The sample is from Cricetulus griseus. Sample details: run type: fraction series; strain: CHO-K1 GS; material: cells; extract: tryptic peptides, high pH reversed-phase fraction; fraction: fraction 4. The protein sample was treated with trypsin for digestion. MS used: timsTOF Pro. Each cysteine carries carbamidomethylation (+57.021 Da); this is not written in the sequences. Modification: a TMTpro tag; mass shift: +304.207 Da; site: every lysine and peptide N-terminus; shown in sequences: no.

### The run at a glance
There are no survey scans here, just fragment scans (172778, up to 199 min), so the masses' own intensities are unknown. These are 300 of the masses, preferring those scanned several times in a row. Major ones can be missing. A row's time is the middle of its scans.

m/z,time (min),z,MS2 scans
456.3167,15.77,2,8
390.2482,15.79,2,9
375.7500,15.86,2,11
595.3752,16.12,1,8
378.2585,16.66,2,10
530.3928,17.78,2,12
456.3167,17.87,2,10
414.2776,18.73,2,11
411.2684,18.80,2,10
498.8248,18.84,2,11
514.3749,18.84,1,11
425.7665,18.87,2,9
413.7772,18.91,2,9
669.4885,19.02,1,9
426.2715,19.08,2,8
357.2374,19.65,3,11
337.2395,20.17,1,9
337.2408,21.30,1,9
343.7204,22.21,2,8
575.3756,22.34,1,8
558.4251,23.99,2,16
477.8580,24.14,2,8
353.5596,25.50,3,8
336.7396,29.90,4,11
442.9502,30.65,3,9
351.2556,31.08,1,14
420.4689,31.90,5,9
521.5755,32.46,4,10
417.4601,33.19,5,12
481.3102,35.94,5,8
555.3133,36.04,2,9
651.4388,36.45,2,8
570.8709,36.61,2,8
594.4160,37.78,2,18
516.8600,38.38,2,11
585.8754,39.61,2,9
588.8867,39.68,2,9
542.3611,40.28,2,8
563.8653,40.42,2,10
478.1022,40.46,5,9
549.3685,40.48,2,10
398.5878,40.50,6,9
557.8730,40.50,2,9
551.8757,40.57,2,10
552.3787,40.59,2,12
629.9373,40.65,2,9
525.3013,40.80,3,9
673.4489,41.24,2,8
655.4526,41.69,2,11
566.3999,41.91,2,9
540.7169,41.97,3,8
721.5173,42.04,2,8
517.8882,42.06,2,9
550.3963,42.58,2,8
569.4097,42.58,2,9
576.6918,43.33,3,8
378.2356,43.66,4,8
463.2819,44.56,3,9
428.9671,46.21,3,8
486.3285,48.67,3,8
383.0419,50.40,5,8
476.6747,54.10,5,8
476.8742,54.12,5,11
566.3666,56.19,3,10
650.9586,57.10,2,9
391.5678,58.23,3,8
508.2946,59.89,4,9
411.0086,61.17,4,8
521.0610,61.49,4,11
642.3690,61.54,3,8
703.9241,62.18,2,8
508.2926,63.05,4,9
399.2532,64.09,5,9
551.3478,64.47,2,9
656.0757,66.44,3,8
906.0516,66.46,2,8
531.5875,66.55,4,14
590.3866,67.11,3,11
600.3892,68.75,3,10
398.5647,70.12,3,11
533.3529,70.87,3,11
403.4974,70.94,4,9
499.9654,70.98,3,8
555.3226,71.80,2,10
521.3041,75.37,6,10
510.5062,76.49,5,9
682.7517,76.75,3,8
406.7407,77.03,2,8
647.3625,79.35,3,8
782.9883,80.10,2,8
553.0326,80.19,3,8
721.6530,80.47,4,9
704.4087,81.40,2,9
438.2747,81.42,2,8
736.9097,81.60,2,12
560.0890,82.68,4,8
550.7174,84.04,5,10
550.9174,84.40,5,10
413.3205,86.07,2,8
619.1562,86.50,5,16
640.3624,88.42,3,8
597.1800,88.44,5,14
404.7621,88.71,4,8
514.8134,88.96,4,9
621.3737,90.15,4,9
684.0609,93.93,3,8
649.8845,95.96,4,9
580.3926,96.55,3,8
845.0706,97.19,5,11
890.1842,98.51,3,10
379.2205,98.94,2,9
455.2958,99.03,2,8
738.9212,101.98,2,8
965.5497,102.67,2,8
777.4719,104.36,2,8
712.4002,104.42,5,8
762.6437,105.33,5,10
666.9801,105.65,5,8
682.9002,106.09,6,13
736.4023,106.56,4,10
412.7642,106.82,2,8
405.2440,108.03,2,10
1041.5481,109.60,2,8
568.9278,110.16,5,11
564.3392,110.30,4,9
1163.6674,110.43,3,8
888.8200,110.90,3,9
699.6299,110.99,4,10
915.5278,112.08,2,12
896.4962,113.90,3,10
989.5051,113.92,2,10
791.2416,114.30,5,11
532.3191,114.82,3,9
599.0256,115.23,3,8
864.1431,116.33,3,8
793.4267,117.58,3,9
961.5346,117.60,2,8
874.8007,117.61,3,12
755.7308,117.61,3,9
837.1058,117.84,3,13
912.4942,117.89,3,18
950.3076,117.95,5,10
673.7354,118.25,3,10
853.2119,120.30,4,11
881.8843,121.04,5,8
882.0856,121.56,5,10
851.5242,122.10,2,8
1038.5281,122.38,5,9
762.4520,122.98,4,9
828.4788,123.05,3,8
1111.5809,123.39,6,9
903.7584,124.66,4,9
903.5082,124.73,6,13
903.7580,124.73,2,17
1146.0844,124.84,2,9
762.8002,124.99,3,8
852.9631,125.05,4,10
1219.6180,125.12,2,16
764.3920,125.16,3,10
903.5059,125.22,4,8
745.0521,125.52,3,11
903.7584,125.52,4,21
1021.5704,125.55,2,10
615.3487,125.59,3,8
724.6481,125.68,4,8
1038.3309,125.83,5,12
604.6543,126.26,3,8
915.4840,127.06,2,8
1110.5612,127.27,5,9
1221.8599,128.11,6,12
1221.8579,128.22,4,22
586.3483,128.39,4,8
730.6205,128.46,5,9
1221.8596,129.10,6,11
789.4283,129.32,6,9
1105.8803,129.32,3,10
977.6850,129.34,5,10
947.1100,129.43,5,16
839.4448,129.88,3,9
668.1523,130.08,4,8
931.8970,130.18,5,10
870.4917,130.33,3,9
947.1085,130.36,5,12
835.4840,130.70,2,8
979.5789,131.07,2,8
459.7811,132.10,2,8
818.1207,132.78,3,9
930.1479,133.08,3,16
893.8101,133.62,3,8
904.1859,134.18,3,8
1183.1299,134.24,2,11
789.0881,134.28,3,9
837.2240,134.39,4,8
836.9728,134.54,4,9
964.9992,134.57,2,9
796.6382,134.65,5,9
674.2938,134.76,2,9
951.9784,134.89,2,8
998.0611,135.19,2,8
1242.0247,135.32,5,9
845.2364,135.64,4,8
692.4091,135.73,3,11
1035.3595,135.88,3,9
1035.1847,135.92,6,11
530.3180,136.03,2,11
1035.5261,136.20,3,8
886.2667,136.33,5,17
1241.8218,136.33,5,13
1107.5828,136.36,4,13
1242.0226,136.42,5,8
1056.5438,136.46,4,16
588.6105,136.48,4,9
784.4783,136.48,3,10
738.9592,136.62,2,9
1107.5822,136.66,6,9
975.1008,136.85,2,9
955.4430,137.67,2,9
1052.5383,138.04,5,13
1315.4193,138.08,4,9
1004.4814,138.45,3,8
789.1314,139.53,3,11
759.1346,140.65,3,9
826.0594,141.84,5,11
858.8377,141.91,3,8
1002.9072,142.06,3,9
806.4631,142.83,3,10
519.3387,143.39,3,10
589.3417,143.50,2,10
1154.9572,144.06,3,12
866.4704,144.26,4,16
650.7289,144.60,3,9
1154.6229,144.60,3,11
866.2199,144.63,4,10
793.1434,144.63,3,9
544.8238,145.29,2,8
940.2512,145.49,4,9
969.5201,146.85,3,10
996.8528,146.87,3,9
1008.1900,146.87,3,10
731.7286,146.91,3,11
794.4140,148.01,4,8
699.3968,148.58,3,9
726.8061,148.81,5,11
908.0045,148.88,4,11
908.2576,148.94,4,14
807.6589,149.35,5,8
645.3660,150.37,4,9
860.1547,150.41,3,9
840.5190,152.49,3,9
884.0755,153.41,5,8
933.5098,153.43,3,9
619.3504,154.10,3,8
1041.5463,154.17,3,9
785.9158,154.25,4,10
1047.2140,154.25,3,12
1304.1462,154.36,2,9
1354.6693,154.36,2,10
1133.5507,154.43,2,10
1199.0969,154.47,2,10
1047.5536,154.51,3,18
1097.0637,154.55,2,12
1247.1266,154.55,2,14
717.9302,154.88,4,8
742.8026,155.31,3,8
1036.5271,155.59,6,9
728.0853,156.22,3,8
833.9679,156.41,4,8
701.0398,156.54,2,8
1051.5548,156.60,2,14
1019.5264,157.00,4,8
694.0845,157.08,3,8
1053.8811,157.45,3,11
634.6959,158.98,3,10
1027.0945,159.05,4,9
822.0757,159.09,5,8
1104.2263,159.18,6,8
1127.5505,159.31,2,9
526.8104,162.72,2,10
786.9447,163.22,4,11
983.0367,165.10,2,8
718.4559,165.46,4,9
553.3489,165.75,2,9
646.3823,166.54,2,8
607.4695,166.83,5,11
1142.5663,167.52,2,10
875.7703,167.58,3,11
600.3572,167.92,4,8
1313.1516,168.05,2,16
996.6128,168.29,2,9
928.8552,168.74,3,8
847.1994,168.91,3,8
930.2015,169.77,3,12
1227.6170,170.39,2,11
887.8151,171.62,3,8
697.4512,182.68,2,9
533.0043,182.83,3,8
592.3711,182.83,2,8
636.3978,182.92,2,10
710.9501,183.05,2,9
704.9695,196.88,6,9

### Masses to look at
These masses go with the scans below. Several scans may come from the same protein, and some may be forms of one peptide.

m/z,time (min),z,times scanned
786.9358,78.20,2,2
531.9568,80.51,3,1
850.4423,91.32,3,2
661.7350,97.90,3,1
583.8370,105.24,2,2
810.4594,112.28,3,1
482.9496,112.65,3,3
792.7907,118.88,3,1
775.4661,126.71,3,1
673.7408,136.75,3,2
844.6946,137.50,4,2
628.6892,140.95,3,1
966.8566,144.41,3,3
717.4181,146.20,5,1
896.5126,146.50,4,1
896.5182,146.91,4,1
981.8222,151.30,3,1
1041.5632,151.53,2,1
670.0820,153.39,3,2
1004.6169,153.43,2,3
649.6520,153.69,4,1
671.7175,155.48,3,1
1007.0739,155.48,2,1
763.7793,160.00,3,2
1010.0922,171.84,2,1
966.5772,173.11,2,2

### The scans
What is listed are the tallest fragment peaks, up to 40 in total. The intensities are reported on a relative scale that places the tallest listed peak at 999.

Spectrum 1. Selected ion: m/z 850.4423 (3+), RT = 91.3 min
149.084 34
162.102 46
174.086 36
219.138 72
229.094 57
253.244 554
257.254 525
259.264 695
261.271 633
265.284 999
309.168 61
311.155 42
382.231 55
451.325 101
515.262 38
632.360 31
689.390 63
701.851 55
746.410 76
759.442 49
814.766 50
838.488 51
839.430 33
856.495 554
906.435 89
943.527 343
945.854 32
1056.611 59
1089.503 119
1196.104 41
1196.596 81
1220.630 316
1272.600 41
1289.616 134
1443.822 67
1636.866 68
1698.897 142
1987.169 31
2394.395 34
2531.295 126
Suggested sequence: VNNGGCSNLCLLSPGGGHK
Match probability: 99%
Also possible: none
Source protein: Prolow-density lipoprotein receptor-related protein 1 (Lrp1, A0A8C2LX46)
Marked peaks: 229.094 = int. NGG, 689.390 = b4, 746.410 = b5, 759.442 = y5, 856.495 = y6, 906.435 = b6, 943.527 = y7, 1056.611 = y8, 1089.503 = b8-H2O

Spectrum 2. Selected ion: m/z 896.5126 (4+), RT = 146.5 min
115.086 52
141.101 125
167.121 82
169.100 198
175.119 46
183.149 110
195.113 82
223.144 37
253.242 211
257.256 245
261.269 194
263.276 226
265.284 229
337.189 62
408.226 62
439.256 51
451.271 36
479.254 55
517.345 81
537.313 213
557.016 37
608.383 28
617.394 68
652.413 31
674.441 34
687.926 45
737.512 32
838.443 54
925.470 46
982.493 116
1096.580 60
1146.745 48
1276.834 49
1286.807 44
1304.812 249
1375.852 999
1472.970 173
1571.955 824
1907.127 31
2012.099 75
Suggested sequence: KPAAGLSAAPVPPAAAAPLLDLGSDSVPPAPR
Match probability: 90%
Also possible: none
Source protein: Reticulon (Rtn4, A0A8C2M971)
Marked peaks: 175.119 = y1, 195.113 = int. PP, 337.189 = int. PPAA, 408.226 = int. PPAAA, 439.256 = int. PLLD, 537.313 = y5, 608.383 = b7-H2O^2, 617.394 = b7^2, 737.512 = b1, 838.443 = y8, 925.470 = y9, 982.493 = y10, 1146.745 = b6, 1286.807 = b8-H2O, 1304.812 = b8, 1375.852 = b9, 1571.955 = b11, 2012.099 = y21

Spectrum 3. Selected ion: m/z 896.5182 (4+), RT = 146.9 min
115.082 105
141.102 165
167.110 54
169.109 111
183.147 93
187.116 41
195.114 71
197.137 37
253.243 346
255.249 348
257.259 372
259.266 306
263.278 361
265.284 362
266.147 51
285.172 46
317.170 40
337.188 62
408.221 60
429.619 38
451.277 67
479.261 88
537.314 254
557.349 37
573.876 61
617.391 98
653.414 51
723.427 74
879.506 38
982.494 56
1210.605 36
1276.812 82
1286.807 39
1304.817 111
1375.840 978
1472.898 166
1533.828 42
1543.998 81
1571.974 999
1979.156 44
Same precursor as scan 2 and at about the same time. Recurring here: that scan's b7^2, b8, b9, b11, y5 and y10.
Suggested sequence: KPAAGLSAAPVPPAAAAPLLDLGSDSVPPAPR
Match probability: 90%
Also possible: none
Source protein: Reticulon (Rtn4, A0A8C2M971)
Marked peaks: 195.114 = int. PP, 266.147 = int. PPA, 337.188 = int. PPAA, 408.221 = int. PPAAA, 479.261 = int. PPAAAA, 537.314 = y5, 573.876 = b6^2, 617.391 = b7^2, 982.494 = y10, 1210.605 = y12, 1286.807 = b8-H2O, 1304.817 = b8, 1375.840 = b9, 1472.898 = b10, 1533.828 = y15, 1571.974 = b11

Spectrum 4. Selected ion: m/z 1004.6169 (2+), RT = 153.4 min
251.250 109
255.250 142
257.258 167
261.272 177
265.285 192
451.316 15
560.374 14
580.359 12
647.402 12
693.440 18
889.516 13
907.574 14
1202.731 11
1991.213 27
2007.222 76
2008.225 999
Suggested sequence: AALSGANVLTLIEK
Match probability: 90%
Also possible: none
Source protein: Prolow-density lipoprotein receptor-related protein 1 (Lrp1, A0A8C2LX46)
Marked peaks: 451.316 = y1, 560.374 = b3, 580.359 = y2, 647.402 = b4, 693.440 = y3, 889.516 = b7, 907.574 = y5, 2008.225 = precursor

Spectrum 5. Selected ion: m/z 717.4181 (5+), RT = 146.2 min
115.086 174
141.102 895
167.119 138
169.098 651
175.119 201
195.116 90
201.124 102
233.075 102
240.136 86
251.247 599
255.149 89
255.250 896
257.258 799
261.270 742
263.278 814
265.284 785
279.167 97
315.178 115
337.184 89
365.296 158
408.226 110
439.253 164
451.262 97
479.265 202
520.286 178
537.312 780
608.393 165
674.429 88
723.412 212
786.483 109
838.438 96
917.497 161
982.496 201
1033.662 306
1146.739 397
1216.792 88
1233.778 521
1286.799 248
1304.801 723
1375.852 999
The same neutral mass as scan 3, at another charge. Shared peaks include that scan's b8, b9, y5 and y10.
Suggested sequence: KPAAGLSAAPVPPAAAAPLLDLGSDSVPPAPR
Match probability: 90%
Also possible: none
Source protein: Reticulon (Rtn4, A0A8C2M971)
Marked peaks: 175.119 = y1, 337.184 = int. PPAA, 439.253 = int. PLLD, 520.286 = y5-NH3, 537.312 = y5, 608.393 = b7-H2O^2, 723.412 = y7, 786.483 = b11^2, 838.438 = y8, 982.496 = y10, 1033.662 = b5, 1146.739 = b6, 1233.778 = b7, 1286.799 = b8-H2O, 1304.801 = b8, 1375.852 = b9

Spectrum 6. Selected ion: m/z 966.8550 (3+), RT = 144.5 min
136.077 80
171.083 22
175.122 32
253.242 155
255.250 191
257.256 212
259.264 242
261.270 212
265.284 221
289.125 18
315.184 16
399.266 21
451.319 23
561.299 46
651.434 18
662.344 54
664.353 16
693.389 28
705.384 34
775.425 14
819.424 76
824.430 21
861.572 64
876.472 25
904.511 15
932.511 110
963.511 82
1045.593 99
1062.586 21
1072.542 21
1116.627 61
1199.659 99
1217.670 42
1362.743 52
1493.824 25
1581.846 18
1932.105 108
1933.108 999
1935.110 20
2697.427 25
Suggested sequence: ANSQNILATYLSGAQVSTITPTSTR
Match probability: 99%
Also possible: none
Source protein: Prolow-density lipoprotein receptor-related protein 1 (Lrp1, A0A8C2LX46)
Marked peaks: 136.077 = imm(Y), 175.122 = y1, 561.299 = y5, 662.344 = y6, 705.384 = b4, 775.425 = y7, 819.424 = b5, 876.472 = y8, 904.511 = a6, 932.511 = b6, 963.511 = y9, 1045.593 = b7, 1062.586 = y10, 1116.627 = b8, 1199.659 = b9-H2O, 1217.670 = b9, 1362.743 = b10-H2O, 1493.824 = b11

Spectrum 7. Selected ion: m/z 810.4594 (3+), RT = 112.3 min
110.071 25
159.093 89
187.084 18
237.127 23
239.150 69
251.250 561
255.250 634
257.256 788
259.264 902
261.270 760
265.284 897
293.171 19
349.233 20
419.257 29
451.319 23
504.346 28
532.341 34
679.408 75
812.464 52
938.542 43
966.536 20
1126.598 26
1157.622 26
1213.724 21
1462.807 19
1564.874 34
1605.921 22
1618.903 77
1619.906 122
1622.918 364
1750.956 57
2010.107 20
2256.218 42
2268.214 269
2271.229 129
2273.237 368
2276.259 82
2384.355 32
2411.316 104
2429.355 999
Suggested sequence: NLFWTSYDTNKK
Match probability: 90%
Also possible: none
Source protein: Prolow-density lipoprotein receptor-related protein 1 (Lrp1, A0A8C2LX46)
Marked peaks: 159.093 = imm(W), 419.257 = b1, 451.319 = y1, 504.346 = a2, 532.341 = b2, 679.408 = b3, 938.542 = a5, 966.536 = b5, 1564.874 = y8, 1750.956 = y9, 2429.355 = precursor

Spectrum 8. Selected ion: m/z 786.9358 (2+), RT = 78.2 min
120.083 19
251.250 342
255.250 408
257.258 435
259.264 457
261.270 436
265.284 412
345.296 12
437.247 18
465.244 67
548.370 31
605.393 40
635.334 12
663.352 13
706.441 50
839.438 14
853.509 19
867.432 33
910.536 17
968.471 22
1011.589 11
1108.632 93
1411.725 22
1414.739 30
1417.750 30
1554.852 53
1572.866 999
Suggested sequence: CPTGFTGPK
Match probability: 90%
Also possible: none
Source protein: Prolow-density lipoprotein receptor-related protein 1 (Lrp1, A0A8C2LX46)
Marked peaks: 120.083 = imm(F), 437.247 = a1, 465.244 = b1, 548.370 = y2, 605.393 = y3, 663.352 = b3, 706.441 = y4, 839.438 = a5, 853.509 = y5, 867.432 = b5, 910.536 = y6, 968.471 = b6, 1011.589 = y7, 1108.632 = y8, 1572.866 = precursor

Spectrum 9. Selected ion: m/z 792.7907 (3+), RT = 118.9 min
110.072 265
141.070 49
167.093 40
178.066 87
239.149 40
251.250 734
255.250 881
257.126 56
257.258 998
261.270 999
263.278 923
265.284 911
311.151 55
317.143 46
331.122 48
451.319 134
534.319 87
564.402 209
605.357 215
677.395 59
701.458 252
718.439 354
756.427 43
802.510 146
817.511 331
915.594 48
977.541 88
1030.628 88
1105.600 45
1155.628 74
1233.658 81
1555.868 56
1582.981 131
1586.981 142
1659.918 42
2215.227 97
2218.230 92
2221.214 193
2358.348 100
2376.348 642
Suggested sequence: TQAIVCQQLDLTHLK
Match probability: 99%
Also possible: none
Source protein: ATP-binding cassette sub-family E member 1 (H671_3g9711, A0A061I9K1)
Marked peaks: 110.072 = imm(H), 451.319 = y1, 534.319 = b2, 564.402 = y2, 605.357 = b3, 701.458 = y3, 718.439 = b4, 802.510 = y4, 817.511 = b5, 915.594 = y5, 977.541 = b6, 1030.628 = y6, 1105.600 = b7, 1233.658 = b8, 2376.348 = precursor

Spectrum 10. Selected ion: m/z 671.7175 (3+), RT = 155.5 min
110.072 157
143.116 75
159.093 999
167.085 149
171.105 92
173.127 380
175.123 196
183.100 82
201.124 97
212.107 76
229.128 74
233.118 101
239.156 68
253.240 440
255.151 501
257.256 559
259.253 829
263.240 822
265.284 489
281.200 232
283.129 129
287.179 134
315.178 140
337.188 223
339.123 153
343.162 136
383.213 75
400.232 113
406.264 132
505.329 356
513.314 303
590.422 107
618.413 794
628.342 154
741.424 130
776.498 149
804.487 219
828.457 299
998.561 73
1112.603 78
Suggested sequence: TVLWPNGLSLDIPAGR
Match probability: 99%
Also possible: none
Source protein: Prolow-density lipoprotein receptor-related protein 1 (Lrp1, A0A8C2LX46)
Marked peaks: 159.093 = imm(W), 400.232 = y4, 406.264 = b1, 505.329 = b2, 513.314 = y5, 590.422 = a3, 618.413 = b3, 628.342 = y6, 741.424 = y7, 776.498 = a4, 804.487 = b4, 828.457 = y8, 998.561 = y10, 1112.603 = y11

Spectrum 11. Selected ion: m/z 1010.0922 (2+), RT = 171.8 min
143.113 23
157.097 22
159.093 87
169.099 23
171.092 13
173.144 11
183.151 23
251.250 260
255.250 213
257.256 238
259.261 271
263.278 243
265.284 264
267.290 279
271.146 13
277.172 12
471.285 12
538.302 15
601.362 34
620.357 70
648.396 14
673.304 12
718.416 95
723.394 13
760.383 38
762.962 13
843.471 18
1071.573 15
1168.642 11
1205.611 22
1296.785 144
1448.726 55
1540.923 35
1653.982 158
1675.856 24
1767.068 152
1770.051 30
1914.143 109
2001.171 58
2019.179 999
Suggested sequence: SLDPFKPFIIFS
Match probability: 99%
Also possible: none
Source protein: Prolow-density lipoprotein receptor-related protein 1 (Lrp1, A0A8C2LX46)
Marked peaks: 620.357 = b3, 723.394 = y6, 1296.785 = b6, 1540.923 = b8, 1653.982 = b9, 1767.068 = b10, 1914.143 = b11, 2019.179 = precursor

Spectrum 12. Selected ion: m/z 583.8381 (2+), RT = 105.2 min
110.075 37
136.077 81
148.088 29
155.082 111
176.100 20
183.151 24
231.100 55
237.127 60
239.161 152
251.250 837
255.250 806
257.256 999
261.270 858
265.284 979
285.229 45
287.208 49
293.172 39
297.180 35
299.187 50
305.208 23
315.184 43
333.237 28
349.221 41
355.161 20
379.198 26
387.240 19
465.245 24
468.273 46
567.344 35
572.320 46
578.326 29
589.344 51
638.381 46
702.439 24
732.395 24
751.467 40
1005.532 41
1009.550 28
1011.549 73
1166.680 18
Suggested sequence: CIPGIFR
Match probability: 90%
Also possible: none
Source protein: Prolow-density lipoprotein receptor-related protein 1 (Lrp1, A0A8C2LX46)
Marked peaks: 465.245 = b1, 572.320 = y5-NH3, 578.326 = b2, 589.344 = y5, 702.439 = y6, 732.395 = b4

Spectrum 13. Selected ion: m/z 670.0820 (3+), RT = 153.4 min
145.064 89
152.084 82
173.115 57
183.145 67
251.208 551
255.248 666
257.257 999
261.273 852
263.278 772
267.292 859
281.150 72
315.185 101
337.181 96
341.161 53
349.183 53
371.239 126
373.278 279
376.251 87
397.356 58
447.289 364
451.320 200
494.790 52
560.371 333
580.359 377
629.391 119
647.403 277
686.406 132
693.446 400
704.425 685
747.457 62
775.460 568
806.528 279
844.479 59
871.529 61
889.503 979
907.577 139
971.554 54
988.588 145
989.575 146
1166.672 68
The same neutral mass as scan 4, at another charge and at about the same time. Shared peaks include that scan's b3, b4, b7, y1, y2, y3 and y5.
Suggested sequence: AALSGANVLTLIEK
Match probability: 99%
Also possible: none
Source protein: Prolow-density lipoprotein receptor-related protein 1 (Lrp1, A0A8C2LX46)
Marked peaks: 376.251 = b1, 447.289 = b2, 451.320 = y1, 560.371 = b3, 580.359 = y2, 629.391 = b4-H2O, 647.403 = b4, 693.446 = y3, 704.425 = b5, 775.460 = b6, 806.528 = y4, 889.503 = b7, 907.577 = y5, 971.554 = b8-NH3

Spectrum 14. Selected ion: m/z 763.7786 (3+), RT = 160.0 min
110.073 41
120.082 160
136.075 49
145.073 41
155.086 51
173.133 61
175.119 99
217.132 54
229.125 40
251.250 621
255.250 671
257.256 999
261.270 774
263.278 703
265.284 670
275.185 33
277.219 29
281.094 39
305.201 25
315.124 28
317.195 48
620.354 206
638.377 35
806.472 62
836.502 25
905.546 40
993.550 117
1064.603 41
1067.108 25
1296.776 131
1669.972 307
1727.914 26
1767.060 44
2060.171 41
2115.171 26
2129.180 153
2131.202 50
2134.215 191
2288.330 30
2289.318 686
Relative to scan 11, this peptide measures about 270.14 Da heavier. Shared peaks include scan 11's b3, b6 and b10. Moved by the same mass: scan 11's y6 to 993.550 (y8 here).
Suggested sequence: SLDPFKPFIIFSNR
Match probability: 90%
Also possible: none
Source protein: Prolow-density lipoprotein receptor-related protein 1 (Lrp1, A0A8C2LX46)
Marked peaks: 120.082 = imm(F), 175.119 = y1, 620.354 = b3, 993.550 = y8, 1296.776 = b6, 1669.972 = y11, 1767.060 = b10, 2289.318 = precursor

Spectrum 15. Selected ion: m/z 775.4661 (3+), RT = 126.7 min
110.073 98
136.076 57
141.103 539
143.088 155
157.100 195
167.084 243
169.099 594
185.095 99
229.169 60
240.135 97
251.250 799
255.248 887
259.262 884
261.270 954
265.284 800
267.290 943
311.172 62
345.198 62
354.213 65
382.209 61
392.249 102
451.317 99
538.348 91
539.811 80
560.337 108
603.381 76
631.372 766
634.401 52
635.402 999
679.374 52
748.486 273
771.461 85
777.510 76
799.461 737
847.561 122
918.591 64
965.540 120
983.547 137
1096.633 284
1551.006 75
Suggested sequence: SPAAPAPSLPAAAAVLPSK
Match probability: 99%
Also possible: none
Source protein: Reticulon (Rtn4, A0A8C2M971)
Marked peaks: 240.135 = int. PAA, 311.172 = int. AAPA, 382.209 = int. PAAAA, 392.249 = b1, 451.317 = y1, 538.348 = y2, 560.337 = b3, 603.381 = a4, 631.372 = b4, 635.402 = y3, 748.486 = y4, 771.461 = a6, 799.461 = b6, 847.561 = y5, 918.591 = y6, 965.540 = b8-H2O, 983.547 = b8, 1096.633 = b9

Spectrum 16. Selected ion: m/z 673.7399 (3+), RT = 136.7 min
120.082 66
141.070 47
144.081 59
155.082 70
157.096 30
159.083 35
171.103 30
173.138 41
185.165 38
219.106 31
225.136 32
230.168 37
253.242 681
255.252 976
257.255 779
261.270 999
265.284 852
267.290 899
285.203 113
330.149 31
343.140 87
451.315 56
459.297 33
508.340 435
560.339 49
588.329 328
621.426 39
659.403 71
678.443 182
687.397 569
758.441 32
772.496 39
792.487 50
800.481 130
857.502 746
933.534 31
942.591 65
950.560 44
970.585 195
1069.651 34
Suggested sequence: PGEVLGLVGTNGIGK
Match probability: 99%
Also possible: none
Source protein: ATP-binding cassette sub-family E member 1 (H671_3g9711, A0A061I9K1)
Marked peaks: 451.315 = y1, 508.340 = y2, 560.339 = a3, 588.329 = b3, 621.426 = y3, 659.403 = a4, 678.443 = y4, 687.397 = b4, 792.487 = y5, 800.481 = b5, 857.502 = b6, 933.534 = y7-NH3, 942.591 = a7, 950.560 = y7, 970.585 = b7, 1069.651 = b8

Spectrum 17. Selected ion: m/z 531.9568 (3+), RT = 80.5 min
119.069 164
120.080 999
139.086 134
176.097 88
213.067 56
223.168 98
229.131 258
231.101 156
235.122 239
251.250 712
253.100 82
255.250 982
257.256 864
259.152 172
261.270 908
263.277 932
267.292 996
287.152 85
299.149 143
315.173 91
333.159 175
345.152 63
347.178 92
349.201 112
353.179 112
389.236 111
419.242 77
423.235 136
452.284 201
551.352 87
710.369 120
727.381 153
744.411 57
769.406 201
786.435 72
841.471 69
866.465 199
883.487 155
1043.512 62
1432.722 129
Suggested sequence: FVCPPNRPFR
Match probability: 99%
Also possible: none
Source protein: Prolow-density lipoprotein receptor-related protein 1 (Lrp1, A0A8C2LX46)
Marked peaks: 120.080 = imm(F), 419.242 = y3, 452.284 = b1, 551.352 = b2, 710.369 = b9^2, 769.406 = y6-NH3, 786.435 = y6, 866.465 = y7-NH3, 883.487 = y7, 1043.512 = y8

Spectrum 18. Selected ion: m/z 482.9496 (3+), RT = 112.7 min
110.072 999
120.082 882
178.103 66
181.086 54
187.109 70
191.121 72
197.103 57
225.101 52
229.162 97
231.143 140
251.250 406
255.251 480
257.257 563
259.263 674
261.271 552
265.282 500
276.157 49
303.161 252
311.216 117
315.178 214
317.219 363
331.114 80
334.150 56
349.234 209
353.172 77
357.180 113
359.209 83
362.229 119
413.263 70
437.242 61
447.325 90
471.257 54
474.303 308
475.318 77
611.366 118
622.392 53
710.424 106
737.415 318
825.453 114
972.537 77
Suggested sequence: GLFDVHSVLR
Match probability: 99%
Also possible: none
Source protein: CD276 antigen (Cd276, A0A9J7FXR4)
Marked peaks: 110.072 = imm(H), 120.082 = imm(F), 362.229 = b1, 447.325 = a2, 474.303 = y4, 475.318 = b2, 611.366 = y5, 622.392 = b3, 710.424 = y6, 737.415 = b4, 825.453 = y7, 972.537 = y8

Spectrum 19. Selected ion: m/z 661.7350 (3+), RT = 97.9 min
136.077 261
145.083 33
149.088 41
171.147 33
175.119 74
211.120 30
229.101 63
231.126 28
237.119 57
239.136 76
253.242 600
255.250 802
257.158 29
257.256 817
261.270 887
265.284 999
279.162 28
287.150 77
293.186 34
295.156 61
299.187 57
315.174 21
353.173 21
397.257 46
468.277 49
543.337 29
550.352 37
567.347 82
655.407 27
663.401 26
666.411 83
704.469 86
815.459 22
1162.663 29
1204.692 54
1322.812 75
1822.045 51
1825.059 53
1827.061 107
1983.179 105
Suggested sequence: YVVISQGLDKPR
Match probability: 90%
Also possible: none
Source protein: Prolow-density lipoprotein receptor-related protein 1 (Lrp1, A0A8C2LX46)
Marked peaks: 136.077 = imm(Y), 175.119 = y1, 468.277 = b1, 567.347 = b2, 666.411 = b3, 704.469 = y3, 1204.692 = y8, 1983.179 = precursor

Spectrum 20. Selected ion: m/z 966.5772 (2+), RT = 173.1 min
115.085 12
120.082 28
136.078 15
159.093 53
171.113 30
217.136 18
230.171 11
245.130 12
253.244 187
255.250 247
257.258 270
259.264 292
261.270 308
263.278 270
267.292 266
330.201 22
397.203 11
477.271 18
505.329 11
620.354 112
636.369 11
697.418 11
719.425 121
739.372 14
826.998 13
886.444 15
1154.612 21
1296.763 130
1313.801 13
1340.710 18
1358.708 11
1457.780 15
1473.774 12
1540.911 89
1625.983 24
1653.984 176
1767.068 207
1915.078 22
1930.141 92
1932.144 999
Compared with scan 11, this peptide measures about 87.03 Da lighter. The peaks in common include that scan's b3, b6, b8, b9 and b10. Moved by the same mass: that scan's y6 to 636.369 (y5 here).
Suggested sequence: SLDPFKPFIIF
Match probability: 99%
Also possible: none
Source protein: Prolow-density lipoprotein receptor-related protein 1 (Lrp1, A0A8C2LX46)
Marked peaks: 120.082 = imm(F), 505.329 = b2, 620.354 = b3, 636.369 = y5, 697.418 = b7^2, 1296.763 = b6, 1540.911 = b8, 1625.983 = a9, 1653.984 = b9, 1767.068 = b10, 1932.144 = precursor

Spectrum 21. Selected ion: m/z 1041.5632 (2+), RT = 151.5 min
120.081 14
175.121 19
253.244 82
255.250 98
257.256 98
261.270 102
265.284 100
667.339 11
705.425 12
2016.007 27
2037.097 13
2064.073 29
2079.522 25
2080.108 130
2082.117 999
Suggested sequence: ITWPNGLTLDYVTER
Match probability: 60%
Also possible: none
Source protein: Prolow-density lipoprotein receptor-related protein 1 (Lrp1, A0A8C2LX46), if the peptide is right
Marked peaks: 175.121 = y1, 667.339 = y5, 705.425 = b3, 2082.117 = precursor

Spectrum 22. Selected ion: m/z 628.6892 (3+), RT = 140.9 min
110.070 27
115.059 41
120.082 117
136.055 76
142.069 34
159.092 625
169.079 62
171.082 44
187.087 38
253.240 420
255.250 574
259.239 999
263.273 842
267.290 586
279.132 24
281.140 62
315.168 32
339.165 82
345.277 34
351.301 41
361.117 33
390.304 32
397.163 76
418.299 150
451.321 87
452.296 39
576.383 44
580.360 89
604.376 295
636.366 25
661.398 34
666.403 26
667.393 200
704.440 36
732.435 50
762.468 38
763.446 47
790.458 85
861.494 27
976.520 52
Suggested sequence: LWWADQLSEK
Match probability: 99%
Also possible: none
Source protein: Prolow-density lipoprotein receptor-related protein 1 (Lrp1, A0A8C2LX46)
Marked peaks: 159.092 = imm(W), 390.304 = a1, 418.299 = b1, 451.321 = y1, 576.383 = a2, 580.360 = y2, 604.376 = b2, 667.393 = y3, 762.468 = a3, 763.446 = y4-NH3, 790.458 = b3, 861.494 = b4, 976.520 = b5

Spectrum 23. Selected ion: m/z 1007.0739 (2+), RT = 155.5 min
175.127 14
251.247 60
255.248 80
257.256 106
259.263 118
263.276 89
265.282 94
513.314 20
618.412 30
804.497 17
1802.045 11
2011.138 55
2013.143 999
Same neutral mass as scan 10, at another charge and at about the same time. Recurring here: scan 10's b3, b4 and y5.
Suggested sequence: TVLWPNGLSLDIPAGR
Match probability: 60%
Also possible: none
Source protein: Prolow-density lipoprotein receptor-related protein 1 (Lrp1, A0A8C2LX46), if the peptide is right
Marked peaks: 513.314 = y5, 618.412 = b3, 804.497 = b4, 2013.143 = precursor

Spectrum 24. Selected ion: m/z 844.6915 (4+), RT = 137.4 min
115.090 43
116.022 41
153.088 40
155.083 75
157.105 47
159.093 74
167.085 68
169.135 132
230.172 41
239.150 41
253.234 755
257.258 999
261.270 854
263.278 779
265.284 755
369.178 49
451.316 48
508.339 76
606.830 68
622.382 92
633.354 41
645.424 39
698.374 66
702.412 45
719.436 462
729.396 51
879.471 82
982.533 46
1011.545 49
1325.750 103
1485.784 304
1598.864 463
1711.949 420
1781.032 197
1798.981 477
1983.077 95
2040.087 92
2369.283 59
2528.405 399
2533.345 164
Suggested sequence: KCEWLCLLSPSGPVCTCPNGK
Match probability: 99%
Also possible: none
Source protein: Prolow-density lipoprotein receptor-related protein 1 (Lrp1, A0A8C2LX46)
Marked peaks: 159.093 = imm(W), 451.316 = y1, 508.339 = y2, 606.830 = b4^2, 622.382 = y3, 702.412 = y4-NH3, 719.436 = y4, 879.471 = y5, 1011.545 = b12-H2O^2, 1325.750 = b5, 1485.784 = b6, 1598.864 = b7, 1711.949 = b8, 1798.981 = b9, 1983.077 = b11, 2040.087 = b12

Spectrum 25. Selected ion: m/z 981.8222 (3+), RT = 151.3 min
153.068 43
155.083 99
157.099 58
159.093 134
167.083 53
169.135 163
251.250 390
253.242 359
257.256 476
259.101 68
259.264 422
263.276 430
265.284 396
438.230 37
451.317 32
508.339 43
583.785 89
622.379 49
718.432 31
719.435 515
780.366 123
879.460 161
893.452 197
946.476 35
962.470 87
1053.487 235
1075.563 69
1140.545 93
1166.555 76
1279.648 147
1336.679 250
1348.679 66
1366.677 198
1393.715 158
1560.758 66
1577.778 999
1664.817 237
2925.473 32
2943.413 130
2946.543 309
Relative to scan 24, the neutral mass is about 432.29 Da lighter. The peaks in common include that scan's y1, y2, y3, y4 and y5. Moved by the same mass: that scan's b5 to 893.452 (b4 here), b6 to 1053.487 (b5 here), b7 to 1166.555 (b6 here), b8 to 1279.648 (b7 here), b9 to 1366.677 (b8 here).
Suggested sequence: CEWLCLLSPSGPVCTCPNGK
Match probability: 99%
Also possible: none
Source protein: Prolow-density lipoprotein receptor-related protein 1 (Lrp1, A0A8C2LX46)
Marked peaks: 155.083 = int. GP, 159.093 = imm(W), 451.317 = y1, 508.339 = y2, 622.379 = y3, 719.435 = y4, 780.366 = b3, 879.460 = y5, 893.452 = b4, 1053.487 = b5, 1140.545 = y7, 1166.555 = b6, 1279.648 = b7, 1336.679 = y9, 1348.679 = b8-H2O, 1366.677 = b8, 1393.715 = y10, 1560.758 = y12-NH3, 1577.778 = y12, 1664.817 = y13

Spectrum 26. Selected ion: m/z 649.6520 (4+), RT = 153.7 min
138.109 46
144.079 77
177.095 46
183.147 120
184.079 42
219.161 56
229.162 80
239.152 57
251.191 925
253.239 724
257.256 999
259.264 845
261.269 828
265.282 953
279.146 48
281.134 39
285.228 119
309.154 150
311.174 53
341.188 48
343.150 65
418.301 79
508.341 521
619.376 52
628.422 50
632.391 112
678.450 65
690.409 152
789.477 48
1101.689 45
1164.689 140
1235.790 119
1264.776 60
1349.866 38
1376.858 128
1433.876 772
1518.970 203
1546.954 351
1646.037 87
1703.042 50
Compared with scan 16, the neutral mass is about 576.38 Da heavier. Shared peaks include scan 16's y2 and y4. Shifted by that mass: that scan's b3 to 1164.689 (b8 here), b5 to 1376.858 (b10 here), b6 to 1433.876 (b11 here), b7 to 1546.954 (b12 here), b8 to 1646.037 (b13 here).
Suggested sequence: LPIPRPGEVLGLVGTNGIGK
Match probability: 99%
Also possible: none
Source protein: ATP-binding cassette sub-family E member 1 (H671_3g9711, A0A061I9K1)
Marked peaks: 418.301 = b1, 508.341 = y2, 632.391 = b9^2, 678.450 = y4, 1164.689 = b8, 1376.858 = b10, 1433.876 = b11, 1518.970 = a12, 1546.954 = b12, 1646.037 = b13, 1703.042 = b14

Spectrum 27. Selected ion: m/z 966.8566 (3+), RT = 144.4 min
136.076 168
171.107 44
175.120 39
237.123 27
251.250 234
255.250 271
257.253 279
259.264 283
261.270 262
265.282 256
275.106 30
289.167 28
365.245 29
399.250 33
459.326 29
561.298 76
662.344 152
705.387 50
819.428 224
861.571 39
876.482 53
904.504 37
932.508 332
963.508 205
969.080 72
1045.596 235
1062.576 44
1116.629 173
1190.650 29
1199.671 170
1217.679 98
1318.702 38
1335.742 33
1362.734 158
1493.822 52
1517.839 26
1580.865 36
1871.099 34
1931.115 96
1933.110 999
The same precursor as scan 6 and at about the same time. Shared peaks include scan 6's b9, b11, y1, y5, y6, y8, y9 and y10.
Suggested sequence: ANSQNILATYLSGAQVSTITPTSTR
Match probability: 99%
Also possible: none
Source protein: Prolow-density lipoprotein receptor-related protein 1 (Lrp1, A0A8C2LX46)
Marked peaks: 136.076 = imm(Y), 175.120 = y1, 561.298 = y5, 662.344 = y6, 705.387 = b4, 819.428 = b5, 876.482 = y8, 932.508 = b6, 963.508 = y9, 1045.596 = b7, 1062.576 = y10, 1116.629 = b8, 1190.650 = y11, 1199.671 = b9-H2O, 1217.679 = b9, 1318.702 = y13, 1362.734 = b10-H2O, 1493.822 = b11, 1580.865 = b12

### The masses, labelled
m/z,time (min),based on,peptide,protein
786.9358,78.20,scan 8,CPTGFTGPK,Lrp1
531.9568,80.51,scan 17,FVCPPNRPFR,Lrp1
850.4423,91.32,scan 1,VNNGGCSNLCLLSPGGGHK,Lrp1
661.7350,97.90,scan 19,YVVISQGLDKPR,Lrp1
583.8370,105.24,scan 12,CIPGIFR,Lrp1
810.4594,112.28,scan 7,NLFWTSYDTNKK,Lrp1
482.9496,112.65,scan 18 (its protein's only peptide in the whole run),GLFDVHSVLR,Cd276 (rests on one peptide)
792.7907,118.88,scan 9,TQAIVCQQLDLTHLK,ATP-binding cassette sub-family E member 1 (A0A061I9K1)
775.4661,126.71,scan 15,SPAAPAPSLPAAAAVLPSK,Rtn4
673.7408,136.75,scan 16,PGEVLGLVGTNGIGK,ATP-binding cassette sub-family E member 1 (A0A061I9K1)
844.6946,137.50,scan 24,KCEWLCLLSPSGPVCTCPNGK,Lrp1
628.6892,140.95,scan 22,LWWADQLSEK,Lrp1
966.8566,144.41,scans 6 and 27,ANSQNILATYLSGAQVSTITPTSTR,Lrp1
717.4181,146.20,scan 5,KPAAGLSAAPVPPAAAAPLLDLGSDSVPPAPR,Rtn4
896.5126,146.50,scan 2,KPAAGLSAAPVPPAAAAPLLDLGSDSVPPAPR,Rtn4
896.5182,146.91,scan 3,KPAAGLSAAPVPPAAAAPLLDLGSDSVPPAPR,Rtn4
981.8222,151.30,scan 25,CEWLCLLSPSGPVCTCPNGK,Lrp1
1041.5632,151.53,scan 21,ITWPNGLTLDYVTER (uncertain),"Lrp1, if the peptide is right"
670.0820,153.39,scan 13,AALSGANVLTLIEK,Lrp1
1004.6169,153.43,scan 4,AALSGANVLTLIEK,Lrp1
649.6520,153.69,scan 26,LPIPRPGEVLGLVGTNGIGK,ATP-binding cassette sub-family E member 1 (A0A061I9K1)
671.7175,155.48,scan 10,TVLWPNGLSLDIPAGR,Lrp1
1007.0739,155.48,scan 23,TVLWPNGLSLDIPAGR (uncertain),"Lrp1, if the peptide is right"
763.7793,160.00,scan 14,SLDPFKPFIIFSNR,Lrp1
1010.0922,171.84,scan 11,SLDPFKPFIIFS,Lrp1
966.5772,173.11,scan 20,SLDPFKPFIIF,Lrp1

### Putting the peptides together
- Scans 1, 4, 6, 7, 8, 10, 11, 12, 13, 14, 17, 19, 20, 22, 24, 25 and 27: 15 peptides of Prolow-density lipoprotein receptor-related protein 1 (Lrp1, A0A8C2LX46). These scans cover residues 205-229, 698-713, 1264-1277, 1671-1682, 1799-1808, 2000-2011, 2361-2374, 3296-3314, 3426-3432, 3693-3702, 4155-4175 and 4258-4266 of its 4544 residues. Scans 21 and 23 may belong here too.
- Scans 2, 3, 5 and 15: 2 peptides of Reticulon (Rtn4, A0A8C2M971). These scans cover residues 62-93 and 113-131 of its 1172 residues.
- Scans 9, 16 and 26: 3 peptides of ATP-binding cassette sub-family E member 1 (H671_3g9711, A0A061I9K1). These scans cover residues 152-171 and 251-265 of its 654 residues.